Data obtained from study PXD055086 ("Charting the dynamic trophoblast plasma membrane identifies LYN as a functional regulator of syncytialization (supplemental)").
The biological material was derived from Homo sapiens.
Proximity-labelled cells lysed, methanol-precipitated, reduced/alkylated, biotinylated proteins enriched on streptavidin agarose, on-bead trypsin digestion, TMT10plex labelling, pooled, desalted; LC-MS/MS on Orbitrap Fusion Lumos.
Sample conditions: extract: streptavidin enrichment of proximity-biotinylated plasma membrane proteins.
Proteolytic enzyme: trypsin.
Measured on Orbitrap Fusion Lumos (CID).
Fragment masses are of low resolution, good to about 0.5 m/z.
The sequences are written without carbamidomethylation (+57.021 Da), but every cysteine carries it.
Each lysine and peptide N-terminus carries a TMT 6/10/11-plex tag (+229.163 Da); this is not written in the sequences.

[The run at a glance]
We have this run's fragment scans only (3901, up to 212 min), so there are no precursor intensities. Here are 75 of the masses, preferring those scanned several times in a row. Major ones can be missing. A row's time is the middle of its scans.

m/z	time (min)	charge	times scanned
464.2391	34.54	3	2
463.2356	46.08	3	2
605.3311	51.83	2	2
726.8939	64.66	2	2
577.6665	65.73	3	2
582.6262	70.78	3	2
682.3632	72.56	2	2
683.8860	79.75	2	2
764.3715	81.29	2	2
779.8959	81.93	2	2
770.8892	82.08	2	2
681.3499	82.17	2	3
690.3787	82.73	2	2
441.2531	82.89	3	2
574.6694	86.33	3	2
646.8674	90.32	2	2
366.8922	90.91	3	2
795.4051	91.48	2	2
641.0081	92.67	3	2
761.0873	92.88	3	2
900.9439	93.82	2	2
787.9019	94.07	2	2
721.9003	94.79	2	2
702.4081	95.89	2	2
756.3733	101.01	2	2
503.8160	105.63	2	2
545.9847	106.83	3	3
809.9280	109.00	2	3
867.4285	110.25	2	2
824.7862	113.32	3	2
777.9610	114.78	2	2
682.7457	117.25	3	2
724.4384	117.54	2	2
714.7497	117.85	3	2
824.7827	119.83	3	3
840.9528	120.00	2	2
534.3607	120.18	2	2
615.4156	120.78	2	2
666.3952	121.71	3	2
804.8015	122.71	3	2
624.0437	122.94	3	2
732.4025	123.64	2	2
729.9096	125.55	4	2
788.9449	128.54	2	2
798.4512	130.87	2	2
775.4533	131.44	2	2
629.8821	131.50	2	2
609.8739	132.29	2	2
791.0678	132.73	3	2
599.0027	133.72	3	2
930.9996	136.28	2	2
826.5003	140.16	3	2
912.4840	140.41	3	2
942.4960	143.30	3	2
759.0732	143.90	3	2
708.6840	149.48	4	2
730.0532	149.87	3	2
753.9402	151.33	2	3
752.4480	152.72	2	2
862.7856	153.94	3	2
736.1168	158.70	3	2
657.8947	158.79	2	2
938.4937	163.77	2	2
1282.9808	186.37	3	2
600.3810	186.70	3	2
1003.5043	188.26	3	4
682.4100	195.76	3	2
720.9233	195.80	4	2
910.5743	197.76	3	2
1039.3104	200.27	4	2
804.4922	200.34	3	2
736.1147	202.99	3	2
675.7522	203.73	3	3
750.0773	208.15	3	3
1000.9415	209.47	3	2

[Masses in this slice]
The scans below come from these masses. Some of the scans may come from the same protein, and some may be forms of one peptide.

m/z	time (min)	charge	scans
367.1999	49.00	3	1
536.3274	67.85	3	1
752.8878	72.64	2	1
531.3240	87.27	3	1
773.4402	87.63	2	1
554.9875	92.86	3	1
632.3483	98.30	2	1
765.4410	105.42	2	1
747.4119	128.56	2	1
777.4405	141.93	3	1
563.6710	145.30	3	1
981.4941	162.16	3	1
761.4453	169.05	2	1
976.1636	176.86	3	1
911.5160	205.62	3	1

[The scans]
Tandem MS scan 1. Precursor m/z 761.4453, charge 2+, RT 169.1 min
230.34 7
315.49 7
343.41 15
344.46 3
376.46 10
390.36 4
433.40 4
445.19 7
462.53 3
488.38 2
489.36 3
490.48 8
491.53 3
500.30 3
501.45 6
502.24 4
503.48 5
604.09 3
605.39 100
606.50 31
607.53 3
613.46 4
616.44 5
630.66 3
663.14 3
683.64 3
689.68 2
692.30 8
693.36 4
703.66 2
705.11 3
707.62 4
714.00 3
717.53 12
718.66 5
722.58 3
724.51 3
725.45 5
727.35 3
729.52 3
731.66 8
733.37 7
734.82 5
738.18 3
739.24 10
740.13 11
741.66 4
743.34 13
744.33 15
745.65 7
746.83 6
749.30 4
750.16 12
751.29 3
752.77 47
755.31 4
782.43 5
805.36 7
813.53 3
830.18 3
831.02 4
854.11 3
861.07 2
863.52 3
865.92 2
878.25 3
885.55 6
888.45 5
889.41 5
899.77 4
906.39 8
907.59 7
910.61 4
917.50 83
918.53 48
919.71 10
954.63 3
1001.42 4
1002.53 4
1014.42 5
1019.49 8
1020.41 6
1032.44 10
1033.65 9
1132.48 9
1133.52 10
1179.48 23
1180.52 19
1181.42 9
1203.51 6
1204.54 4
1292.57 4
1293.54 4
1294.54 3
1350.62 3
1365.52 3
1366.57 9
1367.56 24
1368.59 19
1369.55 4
Assigned peaks: b3 605.39, y9 917.50, y9 M+1 918.53, parent-H2O++ 752.77, b3 M+1 606.50, y11 1179.48, y11 M+1 1180.52, b1 343.41, y7 717.53, y10 1032.44, b8 1132.48, b2 490.48, b7 1019.49, b4 692.30, b6 906.39, b5 805.36, b7 M+1 1020.41, y5 503.48, b6-H2O 888.45, y6 616.44, y7 M+1 718.66, b4 M+1 693.36, y4 390.36, b2 M+1 491.53, y8-NH3 813.53
Candidates, best first:
1) LFDSLTLLASGR (near certain)

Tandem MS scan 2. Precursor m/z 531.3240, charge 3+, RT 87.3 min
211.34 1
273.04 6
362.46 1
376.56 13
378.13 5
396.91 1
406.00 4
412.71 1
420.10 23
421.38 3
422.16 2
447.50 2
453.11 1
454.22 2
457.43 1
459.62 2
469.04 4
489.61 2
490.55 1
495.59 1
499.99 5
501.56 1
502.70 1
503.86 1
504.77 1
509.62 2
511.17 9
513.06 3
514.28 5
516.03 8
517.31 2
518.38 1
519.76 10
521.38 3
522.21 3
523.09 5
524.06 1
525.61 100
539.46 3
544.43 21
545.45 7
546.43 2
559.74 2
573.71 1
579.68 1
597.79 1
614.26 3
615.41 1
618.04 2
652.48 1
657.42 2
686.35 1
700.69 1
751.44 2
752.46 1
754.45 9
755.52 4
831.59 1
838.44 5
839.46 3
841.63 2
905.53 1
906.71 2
Assigned peaks: b6++ 420.10, y3 544.43, b5++ 376.56, y5 754.45, b8-H2O++ 516.03, y3 M+1 545.45, b6 838.44, y5 M+1 755.52, b4 614.26, y6++ 421.38, b6 M+1 839.46, b5 751.44, b4 M+1 615.41, b5 M+1 752.46
Candidates, best first:
1) AELAHSPLPAK (near certain)

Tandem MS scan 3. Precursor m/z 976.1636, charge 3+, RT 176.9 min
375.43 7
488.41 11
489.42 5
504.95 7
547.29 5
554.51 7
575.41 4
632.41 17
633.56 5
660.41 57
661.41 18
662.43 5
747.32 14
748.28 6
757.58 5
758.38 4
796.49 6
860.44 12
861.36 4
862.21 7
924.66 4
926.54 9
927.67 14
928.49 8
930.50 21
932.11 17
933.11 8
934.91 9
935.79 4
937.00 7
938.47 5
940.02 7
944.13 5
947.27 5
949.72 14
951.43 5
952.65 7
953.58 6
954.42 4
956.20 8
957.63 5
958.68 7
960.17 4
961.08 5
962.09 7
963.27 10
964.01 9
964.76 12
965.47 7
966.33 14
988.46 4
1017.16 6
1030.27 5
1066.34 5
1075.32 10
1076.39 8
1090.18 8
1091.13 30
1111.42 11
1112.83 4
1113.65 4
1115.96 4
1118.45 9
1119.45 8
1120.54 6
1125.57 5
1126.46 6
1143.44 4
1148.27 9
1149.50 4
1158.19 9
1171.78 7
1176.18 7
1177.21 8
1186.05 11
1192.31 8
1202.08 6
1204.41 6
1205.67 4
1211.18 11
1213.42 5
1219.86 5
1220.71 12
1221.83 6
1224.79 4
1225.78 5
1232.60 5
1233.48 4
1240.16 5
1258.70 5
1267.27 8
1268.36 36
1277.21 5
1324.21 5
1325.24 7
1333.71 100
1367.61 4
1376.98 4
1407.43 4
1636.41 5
Assigned peaks: b4 660.41, b4 M+1 661.41, y6 632.41, y7 747.32, y8 860.44, y4 488.41, b21-H2O++ 1211.18, y10 1075.32, b15++ 926.54, b19++ 1148.27, y10 M+1 1076.39, y17++ 940.02, y7 M+1 748.28, b13++ 796.49, b3 547.29, b5 757.58, y4 M+1 489.42, y6 M+1 633.56, b7 951.43, b10 1232.60, y8 M+1 861.36, y5 575.41, b10 M+1 1233.48
Candidates, best first:
1) GLM(ox)LPPPPALEDDMESQLDGSLISR (near certain)

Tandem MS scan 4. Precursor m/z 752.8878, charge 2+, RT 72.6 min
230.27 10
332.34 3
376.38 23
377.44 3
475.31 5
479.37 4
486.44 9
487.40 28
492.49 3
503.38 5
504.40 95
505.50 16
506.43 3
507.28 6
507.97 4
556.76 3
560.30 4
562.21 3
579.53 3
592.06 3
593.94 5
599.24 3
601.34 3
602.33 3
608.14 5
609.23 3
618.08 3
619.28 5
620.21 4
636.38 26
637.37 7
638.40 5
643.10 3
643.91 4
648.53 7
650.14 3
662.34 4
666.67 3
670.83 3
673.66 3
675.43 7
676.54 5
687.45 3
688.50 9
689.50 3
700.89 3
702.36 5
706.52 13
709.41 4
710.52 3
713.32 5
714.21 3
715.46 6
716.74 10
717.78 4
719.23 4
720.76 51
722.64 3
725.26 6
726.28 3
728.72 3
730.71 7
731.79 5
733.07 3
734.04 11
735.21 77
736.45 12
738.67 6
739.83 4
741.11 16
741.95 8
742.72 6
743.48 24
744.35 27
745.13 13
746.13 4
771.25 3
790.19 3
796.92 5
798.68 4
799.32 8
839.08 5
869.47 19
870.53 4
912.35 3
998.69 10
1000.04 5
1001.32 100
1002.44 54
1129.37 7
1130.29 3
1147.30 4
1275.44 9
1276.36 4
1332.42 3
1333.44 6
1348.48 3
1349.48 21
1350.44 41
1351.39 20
Assigned peaks: b7 1001.32, y2 504.40, b7 M+1 1002.44, y2-NH3 487.40, b4 636.38, y1 376.38, y5 869.47, y2 M+1 505.50, y4 706.52, y6 998.69, y2-H2O 486.44, y4-H2O 688.50, b5 799.32, b4 M+1 637.37, b3 507.28, a3 479.37, y5 M+1 870.53, y1 M+1 377.44
Candidates, best first:
1) GGYEYSDQK (near certain)

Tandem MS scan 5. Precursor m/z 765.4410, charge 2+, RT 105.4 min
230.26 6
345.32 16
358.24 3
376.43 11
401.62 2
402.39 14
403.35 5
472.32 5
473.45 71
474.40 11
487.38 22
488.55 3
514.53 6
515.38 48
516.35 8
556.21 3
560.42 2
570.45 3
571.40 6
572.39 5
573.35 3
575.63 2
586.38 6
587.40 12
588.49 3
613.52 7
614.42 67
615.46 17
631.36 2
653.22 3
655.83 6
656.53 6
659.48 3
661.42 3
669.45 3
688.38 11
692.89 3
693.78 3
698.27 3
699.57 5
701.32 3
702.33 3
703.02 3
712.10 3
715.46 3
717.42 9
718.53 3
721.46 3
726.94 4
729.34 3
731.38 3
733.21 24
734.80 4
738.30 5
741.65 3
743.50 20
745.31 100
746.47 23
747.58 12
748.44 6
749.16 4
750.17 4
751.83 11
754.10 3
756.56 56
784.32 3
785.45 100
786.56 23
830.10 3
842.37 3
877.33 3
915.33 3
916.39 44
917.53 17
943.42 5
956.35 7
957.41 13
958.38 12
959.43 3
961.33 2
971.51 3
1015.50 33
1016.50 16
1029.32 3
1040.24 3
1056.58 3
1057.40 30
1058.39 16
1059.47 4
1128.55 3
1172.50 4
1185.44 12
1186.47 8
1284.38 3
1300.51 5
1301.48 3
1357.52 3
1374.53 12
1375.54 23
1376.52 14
Assigned peaks: b5 745.31, y5 785.45, y2 473.45, b4 614.42, parent-H2O++ 756.56, b3 515.38, y6 916.39, y7 1015.50, b8 1057.40, b5 M+1 746.47, y5 M+1 786.56, a3 487.38, b4 M+1 615.46, y6 M+1 917.53, b8 M+1 1058.39, b1 345.32, y7 M+1 1016.50, b2 402.39, y9 1185.44, y3 587.40, y4 688.38, y1 376.43, y2 M+1 474.40, a5 717.42, b3 M+1 516.35, y9 M+1 1186.47, a4 586.38, b2 M+1 403.35, b7 943.42, y3 M+1 588.49, y1-H2O 358.24, y8 1128.55, b6 842.37
Candidates, best first:
1) DGIVMPTNPK (near certain)

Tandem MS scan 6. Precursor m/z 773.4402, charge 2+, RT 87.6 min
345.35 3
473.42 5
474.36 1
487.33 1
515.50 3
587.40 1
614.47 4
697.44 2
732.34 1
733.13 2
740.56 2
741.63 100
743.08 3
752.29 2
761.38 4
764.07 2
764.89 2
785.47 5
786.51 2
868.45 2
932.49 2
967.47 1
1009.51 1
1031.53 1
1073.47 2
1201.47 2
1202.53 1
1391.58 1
Relative to scan 5, the neutral mass is about 16.00 Da heavier. Recurring here: that scan's b1, b3, b4, y2, y3 and y5. Shifted by that mass: scan 5's b5 to 761.38.
Assigned peaks: y2 473.42, y5 785.47, b4 614.47, b5 761.38, b3 515.50, b1 345.35, y5 M+1 786.51, y2 M+1 474.36, y3 587.40
Candidates, best first:
1) DGIVM(ox)PTNPK (near certain)

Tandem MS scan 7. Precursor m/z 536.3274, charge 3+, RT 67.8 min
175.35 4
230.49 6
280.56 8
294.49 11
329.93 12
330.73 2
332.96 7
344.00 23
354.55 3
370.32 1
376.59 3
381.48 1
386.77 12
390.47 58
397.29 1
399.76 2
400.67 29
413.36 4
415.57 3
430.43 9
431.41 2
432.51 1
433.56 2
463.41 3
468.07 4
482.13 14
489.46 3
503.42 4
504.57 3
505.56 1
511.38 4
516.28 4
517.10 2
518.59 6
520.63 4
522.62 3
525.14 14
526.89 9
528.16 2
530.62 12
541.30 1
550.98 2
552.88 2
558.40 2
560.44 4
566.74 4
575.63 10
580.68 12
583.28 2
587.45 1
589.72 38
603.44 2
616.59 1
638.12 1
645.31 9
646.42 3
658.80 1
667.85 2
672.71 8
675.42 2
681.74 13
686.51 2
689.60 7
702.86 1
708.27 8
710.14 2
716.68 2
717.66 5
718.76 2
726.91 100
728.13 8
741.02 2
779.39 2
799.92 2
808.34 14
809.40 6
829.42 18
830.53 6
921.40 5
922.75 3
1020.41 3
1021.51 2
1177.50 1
Assigned peaks: b6++ 589.72, b3++ 400.67, b2++ 344.00, b4++ 482.13, b5++ 525.14, y7 808.34, b8++ 681.74, b6-H2O++ or b6-NH3++ 580.68, parent-H2O+++ 530.62, b1++ 294.49, y4 430.43, y6 645.31, b9-H2O++ or b9-NH3++ 708.27, y3 332.96, y7 M+1 809.40, y8 921.40, y6 M+1 646.42, y9 1020.41, y9 M+1 1021.51, y4 M+1 431.41
Candidates, best first:
1) KVIYSQPSAR (near certain)

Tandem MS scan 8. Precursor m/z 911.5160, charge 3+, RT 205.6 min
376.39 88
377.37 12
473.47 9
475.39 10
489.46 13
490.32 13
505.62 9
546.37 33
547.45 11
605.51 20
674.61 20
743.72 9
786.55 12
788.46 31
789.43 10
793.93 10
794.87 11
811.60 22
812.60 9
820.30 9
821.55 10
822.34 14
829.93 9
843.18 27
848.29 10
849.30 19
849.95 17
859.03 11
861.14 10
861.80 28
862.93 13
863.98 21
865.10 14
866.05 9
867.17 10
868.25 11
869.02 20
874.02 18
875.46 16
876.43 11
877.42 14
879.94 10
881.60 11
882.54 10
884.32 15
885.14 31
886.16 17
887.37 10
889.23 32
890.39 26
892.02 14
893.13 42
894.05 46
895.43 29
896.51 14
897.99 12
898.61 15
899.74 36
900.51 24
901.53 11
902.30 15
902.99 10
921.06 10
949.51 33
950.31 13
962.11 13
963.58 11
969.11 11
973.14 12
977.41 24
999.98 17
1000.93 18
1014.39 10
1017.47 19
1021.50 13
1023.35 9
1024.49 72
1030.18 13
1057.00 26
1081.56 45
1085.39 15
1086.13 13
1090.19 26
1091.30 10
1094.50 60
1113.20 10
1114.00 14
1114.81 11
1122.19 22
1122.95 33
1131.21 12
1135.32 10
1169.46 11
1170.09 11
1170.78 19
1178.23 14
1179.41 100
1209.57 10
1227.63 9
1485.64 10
Assigned peaks: b19++ 1179.41, y1 376.39, b17++ 1094.50, y3 546.37, b18++ 1122.95, y5 788.46, b5 811.60, y4 674.61, y7 1017.47, b16++ 1030.18, y2 489.46, y1 M+1 377.37, b15++ 973.14, y3 M+1 547.45, y5 M+1 789.43, b12++ 793.93, b5 M+1 812.60, b11++ 743.72
Candidates, best first:
1) LLEIITTTIEETETQNQGIK (very likely)

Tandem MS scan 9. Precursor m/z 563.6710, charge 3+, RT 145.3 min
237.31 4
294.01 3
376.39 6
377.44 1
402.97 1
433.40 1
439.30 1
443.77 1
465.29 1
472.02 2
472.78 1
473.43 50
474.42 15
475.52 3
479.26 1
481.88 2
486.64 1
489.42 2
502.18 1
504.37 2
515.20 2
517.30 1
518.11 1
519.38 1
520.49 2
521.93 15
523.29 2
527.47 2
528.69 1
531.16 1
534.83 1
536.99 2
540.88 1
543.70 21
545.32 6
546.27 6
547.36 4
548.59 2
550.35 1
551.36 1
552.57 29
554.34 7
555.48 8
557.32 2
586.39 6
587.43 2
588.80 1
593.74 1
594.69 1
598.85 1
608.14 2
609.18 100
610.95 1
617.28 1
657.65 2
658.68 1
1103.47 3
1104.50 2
Assigned peaks: b9++ 609.18, y2 473.43, b8++ 552.57, b8-H2O++ or b8-NH3++ 543.70, y2 M+1 474.42, y3 586.39, y1 376.39, y2++ 237.31, b8 1103.47, y3++ 294.01, b3 557.32, b10++ 657.65, y3 M+1 587.43, b8 M+1 1104.50, y1 M+1 377.44
Candidates, best first:
1) LTLADCSLLPK (toss-up)

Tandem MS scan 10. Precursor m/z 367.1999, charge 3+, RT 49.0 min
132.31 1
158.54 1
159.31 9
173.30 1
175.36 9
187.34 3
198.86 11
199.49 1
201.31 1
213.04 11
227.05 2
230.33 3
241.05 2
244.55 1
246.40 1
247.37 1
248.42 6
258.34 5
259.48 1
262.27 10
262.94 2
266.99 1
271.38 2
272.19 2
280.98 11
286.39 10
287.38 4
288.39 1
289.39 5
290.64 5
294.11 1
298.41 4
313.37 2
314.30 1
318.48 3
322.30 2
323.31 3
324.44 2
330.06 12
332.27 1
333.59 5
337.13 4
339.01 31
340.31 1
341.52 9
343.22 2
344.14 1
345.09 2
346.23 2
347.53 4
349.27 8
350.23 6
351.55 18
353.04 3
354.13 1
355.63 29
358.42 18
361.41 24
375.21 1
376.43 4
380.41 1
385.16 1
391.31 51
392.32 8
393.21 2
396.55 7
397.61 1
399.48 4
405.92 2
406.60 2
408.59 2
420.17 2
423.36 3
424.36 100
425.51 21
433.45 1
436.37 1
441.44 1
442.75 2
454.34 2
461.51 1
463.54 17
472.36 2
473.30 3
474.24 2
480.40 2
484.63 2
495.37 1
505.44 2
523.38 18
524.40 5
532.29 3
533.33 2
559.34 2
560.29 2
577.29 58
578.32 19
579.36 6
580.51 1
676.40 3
Assigned peaks: b2 424.36, y4 577.29, y3 391.31, y5++ 339.01, b4++ 355.63, parent-H2O+++ 361.41, b2 M+1 425.51, y4 M+1 578.32, b3 523.38, b6++ 463.54, b2++ 213.04, b3++ 262.27, immonium W 159.31, y3 M+1 392.32, b3 M+1 524.40, y4++ 289.39, y5 676.40, b5++ 405.92
Candidates, best first:
1) GHVWTDR (near certain)

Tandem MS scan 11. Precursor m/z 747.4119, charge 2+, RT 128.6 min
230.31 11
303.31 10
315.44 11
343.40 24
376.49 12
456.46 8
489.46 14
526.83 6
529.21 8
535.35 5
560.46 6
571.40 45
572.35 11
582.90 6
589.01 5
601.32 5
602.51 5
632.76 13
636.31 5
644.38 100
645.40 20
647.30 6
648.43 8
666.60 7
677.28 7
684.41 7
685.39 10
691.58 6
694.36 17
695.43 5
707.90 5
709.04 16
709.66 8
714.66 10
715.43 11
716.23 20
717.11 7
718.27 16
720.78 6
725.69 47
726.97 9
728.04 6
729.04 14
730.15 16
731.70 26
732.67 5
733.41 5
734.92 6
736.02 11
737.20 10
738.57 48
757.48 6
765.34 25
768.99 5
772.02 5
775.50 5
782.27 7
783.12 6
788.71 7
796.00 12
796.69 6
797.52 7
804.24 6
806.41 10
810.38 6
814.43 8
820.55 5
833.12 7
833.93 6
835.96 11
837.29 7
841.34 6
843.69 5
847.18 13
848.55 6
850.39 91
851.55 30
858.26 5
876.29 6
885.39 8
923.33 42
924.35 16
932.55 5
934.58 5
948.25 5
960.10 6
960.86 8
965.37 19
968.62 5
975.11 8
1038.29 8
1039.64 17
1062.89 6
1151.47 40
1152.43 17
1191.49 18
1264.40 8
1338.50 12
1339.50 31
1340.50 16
Assigned peaks: parent-H2O++ 738.57, b3 571.40, y8 923.33, y10 1151.47, b1 343.40, b9 1191.49, y10 M+1 1152.43, y8 M+1 924.35, b3 M+1 572.35, y2 303.31, y9 1038.29, b4 684.41, y7 810.38, y6 647.30, b6 934.58
Candidates, best first:
1) LLDLYSAGEQR (near certain)

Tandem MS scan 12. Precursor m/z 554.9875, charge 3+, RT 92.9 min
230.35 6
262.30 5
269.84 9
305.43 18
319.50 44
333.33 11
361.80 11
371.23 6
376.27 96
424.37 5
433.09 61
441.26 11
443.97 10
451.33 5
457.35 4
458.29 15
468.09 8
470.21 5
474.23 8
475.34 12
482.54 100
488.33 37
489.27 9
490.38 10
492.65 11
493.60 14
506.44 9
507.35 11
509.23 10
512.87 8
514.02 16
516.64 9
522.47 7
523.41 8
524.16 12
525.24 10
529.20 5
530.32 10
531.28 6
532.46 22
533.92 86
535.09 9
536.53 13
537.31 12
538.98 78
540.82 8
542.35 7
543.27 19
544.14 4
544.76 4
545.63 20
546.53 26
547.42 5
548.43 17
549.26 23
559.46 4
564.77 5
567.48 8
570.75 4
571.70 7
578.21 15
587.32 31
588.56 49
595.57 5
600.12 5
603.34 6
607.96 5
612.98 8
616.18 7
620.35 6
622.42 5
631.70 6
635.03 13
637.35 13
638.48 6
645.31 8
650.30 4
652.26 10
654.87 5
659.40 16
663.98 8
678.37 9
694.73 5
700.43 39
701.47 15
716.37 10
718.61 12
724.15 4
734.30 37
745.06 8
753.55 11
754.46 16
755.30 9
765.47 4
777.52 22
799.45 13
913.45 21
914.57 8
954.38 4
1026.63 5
Assigned peaks: b7++ 482.54, b8++ 538.98, b6++ 433.09, b9++ 588.56, b4++ 319.50, y6 700.43, y4 488.33, y5 587.32, parent-H2O+++ 549.26, y8 913.45, y9++ 514.02, y7 799.45, b4 637.35, b3++ 269.84, y4 M+1 489.27, y8 M+1 914.57, b12++ 745.06, b4 M+1 638.48, y4-H2O 470.21, y9 1026.63, y2 262.30, y8++ 457.35
Candidates, best first:
1) GHNVINVIVPESR (near certain)

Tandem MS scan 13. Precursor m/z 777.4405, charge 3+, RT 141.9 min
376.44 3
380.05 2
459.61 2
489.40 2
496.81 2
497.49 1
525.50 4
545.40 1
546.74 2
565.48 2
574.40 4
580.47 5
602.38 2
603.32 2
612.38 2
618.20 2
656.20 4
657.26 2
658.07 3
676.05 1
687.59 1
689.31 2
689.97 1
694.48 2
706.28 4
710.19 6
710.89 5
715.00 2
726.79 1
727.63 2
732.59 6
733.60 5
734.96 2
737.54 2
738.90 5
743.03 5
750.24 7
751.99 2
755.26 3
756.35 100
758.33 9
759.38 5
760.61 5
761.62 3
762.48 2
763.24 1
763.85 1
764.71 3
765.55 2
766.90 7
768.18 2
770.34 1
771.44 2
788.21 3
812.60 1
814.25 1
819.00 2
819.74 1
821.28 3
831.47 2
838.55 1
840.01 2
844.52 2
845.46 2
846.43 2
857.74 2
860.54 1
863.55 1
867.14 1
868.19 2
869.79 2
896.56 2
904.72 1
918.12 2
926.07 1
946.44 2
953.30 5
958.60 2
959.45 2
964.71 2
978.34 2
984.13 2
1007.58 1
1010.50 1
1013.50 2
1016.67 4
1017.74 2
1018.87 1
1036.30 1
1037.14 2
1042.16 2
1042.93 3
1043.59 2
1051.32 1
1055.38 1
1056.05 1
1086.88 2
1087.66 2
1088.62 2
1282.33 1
Assigned peaks: b11++ 743.03, y1 376.44
Candidates, best first:
1) SYLNMDAIM(ox)EAIKK (very likely)

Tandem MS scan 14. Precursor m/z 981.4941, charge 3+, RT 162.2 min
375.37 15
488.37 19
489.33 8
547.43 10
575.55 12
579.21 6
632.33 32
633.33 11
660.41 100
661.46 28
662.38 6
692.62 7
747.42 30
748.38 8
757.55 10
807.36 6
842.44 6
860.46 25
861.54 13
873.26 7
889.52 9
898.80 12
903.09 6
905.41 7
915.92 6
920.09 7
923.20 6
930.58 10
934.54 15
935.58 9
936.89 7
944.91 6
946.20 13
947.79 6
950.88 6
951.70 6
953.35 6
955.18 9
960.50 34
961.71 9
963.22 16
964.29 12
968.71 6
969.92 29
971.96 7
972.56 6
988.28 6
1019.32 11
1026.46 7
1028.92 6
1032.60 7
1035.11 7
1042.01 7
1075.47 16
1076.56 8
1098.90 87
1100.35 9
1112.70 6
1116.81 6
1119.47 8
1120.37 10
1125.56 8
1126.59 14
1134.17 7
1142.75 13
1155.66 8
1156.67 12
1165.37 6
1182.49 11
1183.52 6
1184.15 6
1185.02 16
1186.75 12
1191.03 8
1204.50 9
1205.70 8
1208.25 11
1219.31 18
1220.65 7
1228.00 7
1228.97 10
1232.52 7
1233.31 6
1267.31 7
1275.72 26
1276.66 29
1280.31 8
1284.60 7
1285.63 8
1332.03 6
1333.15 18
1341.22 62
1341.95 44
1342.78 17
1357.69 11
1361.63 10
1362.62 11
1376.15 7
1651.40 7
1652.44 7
Relative to scan 3, this peptide measures about 15.99 Da heavier. The peaks in common include scan 3's b3, b4, b5, y4, y6, y7, y8 and y10. Shifted by that mass, divided by the ion's charge: scan 3's b15++ to 934.54.
Assigned peaks: b4 660.41, b18++ 1098.90, b23++ 1341.22, y6 632.33, y7 747.42, b4 M+1 661.46, b22-H2O++ 1275.72, y8 860.46, y4 488.37, b21-H2O++ 1219.31, b20++ 1185.02, y10 1075.47, y3 375.37, b15++ 934.54, y8 M+1 861.54, y6 M+1 633.33, b3 547.43, b5 757.55, y11 1204.50, y11 M+1 1205.70, y10 M+1 1076.56, y4 M+1 489.33, y7 M+1 748.38, b17++ 1042.01, b21++ 1228.00, b22++ 1284.60, y8-H2O 842.44
Candidates, best first:
1) GLM(ox)LPPPPALEDDM(ox)ESQLDGSLISR (near certain)

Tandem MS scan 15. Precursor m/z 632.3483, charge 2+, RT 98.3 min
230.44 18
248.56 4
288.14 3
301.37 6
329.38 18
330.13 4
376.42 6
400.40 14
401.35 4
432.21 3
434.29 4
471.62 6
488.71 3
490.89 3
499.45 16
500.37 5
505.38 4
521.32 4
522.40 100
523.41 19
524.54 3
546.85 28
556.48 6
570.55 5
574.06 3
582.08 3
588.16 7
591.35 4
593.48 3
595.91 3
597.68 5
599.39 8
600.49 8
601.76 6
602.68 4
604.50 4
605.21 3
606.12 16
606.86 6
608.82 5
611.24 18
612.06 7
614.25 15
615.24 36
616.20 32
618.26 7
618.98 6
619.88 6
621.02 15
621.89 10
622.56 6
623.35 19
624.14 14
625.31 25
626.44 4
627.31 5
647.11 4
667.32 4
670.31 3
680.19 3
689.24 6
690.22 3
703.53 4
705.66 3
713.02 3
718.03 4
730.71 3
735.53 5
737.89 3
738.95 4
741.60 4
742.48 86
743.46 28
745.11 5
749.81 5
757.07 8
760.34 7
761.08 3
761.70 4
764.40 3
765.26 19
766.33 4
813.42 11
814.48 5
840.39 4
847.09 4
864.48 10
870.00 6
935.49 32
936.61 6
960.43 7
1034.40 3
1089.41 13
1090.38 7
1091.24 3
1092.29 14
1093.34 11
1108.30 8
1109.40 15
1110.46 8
Assigned peaks: y4 522.40, b6 742.48, y9 935.49, b6 M+1 743.46, parent-H2O++ 623.35, y4 M+1 523.41, y7 765.26, b1 329.38, b3 499.45, b2 400.40, b9 1089.41, b7 813.42, y8 864.48, b9 M+1 1090.38, b8 960.43, a1 301.37, y9 M+1 936.61, b4 556.48, b7 M+1 814.48, b5 627.31, b3 M+1 500.37, y7 M+1 766.33, b2 M+1 401.35, y3-NH3 434.29
Candidates, best first:
1) VAVGADAFER (near certain)

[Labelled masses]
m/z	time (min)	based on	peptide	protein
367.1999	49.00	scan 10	GHVWTDR	MXRA8
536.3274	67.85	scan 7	KVIYSQPSAR	F11R
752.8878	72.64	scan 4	GGYEYSDQK	MXRA8
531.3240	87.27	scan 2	AELAHSPLPAK	MXRA8
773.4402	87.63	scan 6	DGIVM(ox)PTNPK	F11R
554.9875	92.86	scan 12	GHNVINVIVPESR	MXRA8
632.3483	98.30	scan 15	VAVGADAFER	MXRA8
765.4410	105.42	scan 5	DGIVMPTNPK	F11R
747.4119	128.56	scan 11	LLDLYSAGEQR	MXRA8
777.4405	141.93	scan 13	SYLNMDAIM(ox)EAIKK	PCCA
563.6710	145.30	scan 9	LTLADCSLLPK (uncertain)	-
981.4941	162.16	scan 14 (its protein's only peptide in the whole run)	GLM(ox)LPPPPALEDDM(ox)ESQLDGSLISR	NECTIN2 (rests on one peptide)
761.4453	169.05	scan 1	LFDSLTLLASGR	ABCG2
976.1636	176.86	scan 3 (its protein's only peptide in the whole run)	GLM(ox)LPPPPALEDDMESQLDGSLISR	NECTIN2 (rests on one peptide)
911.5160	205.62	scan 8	LLEIITTTIEETETQNQGIK	EPPK1

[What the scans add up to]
- Scans 2, 4, 10, 11, 12 and 15: 6 peptides of Matrix remodeling-associated protein 8 (MXRA8, Q9BRK3). These scans cover residues 88-98, 190-196, 243-252, 323-335, 368-376 and 418-428 of its 442 residues.
- Scans 5, 6 and 7: 2 peptides of Junctional adhesion molecule A (F11R, Q9Y624). These scans cover residues 169-178 and 277-286 of its 299 residues.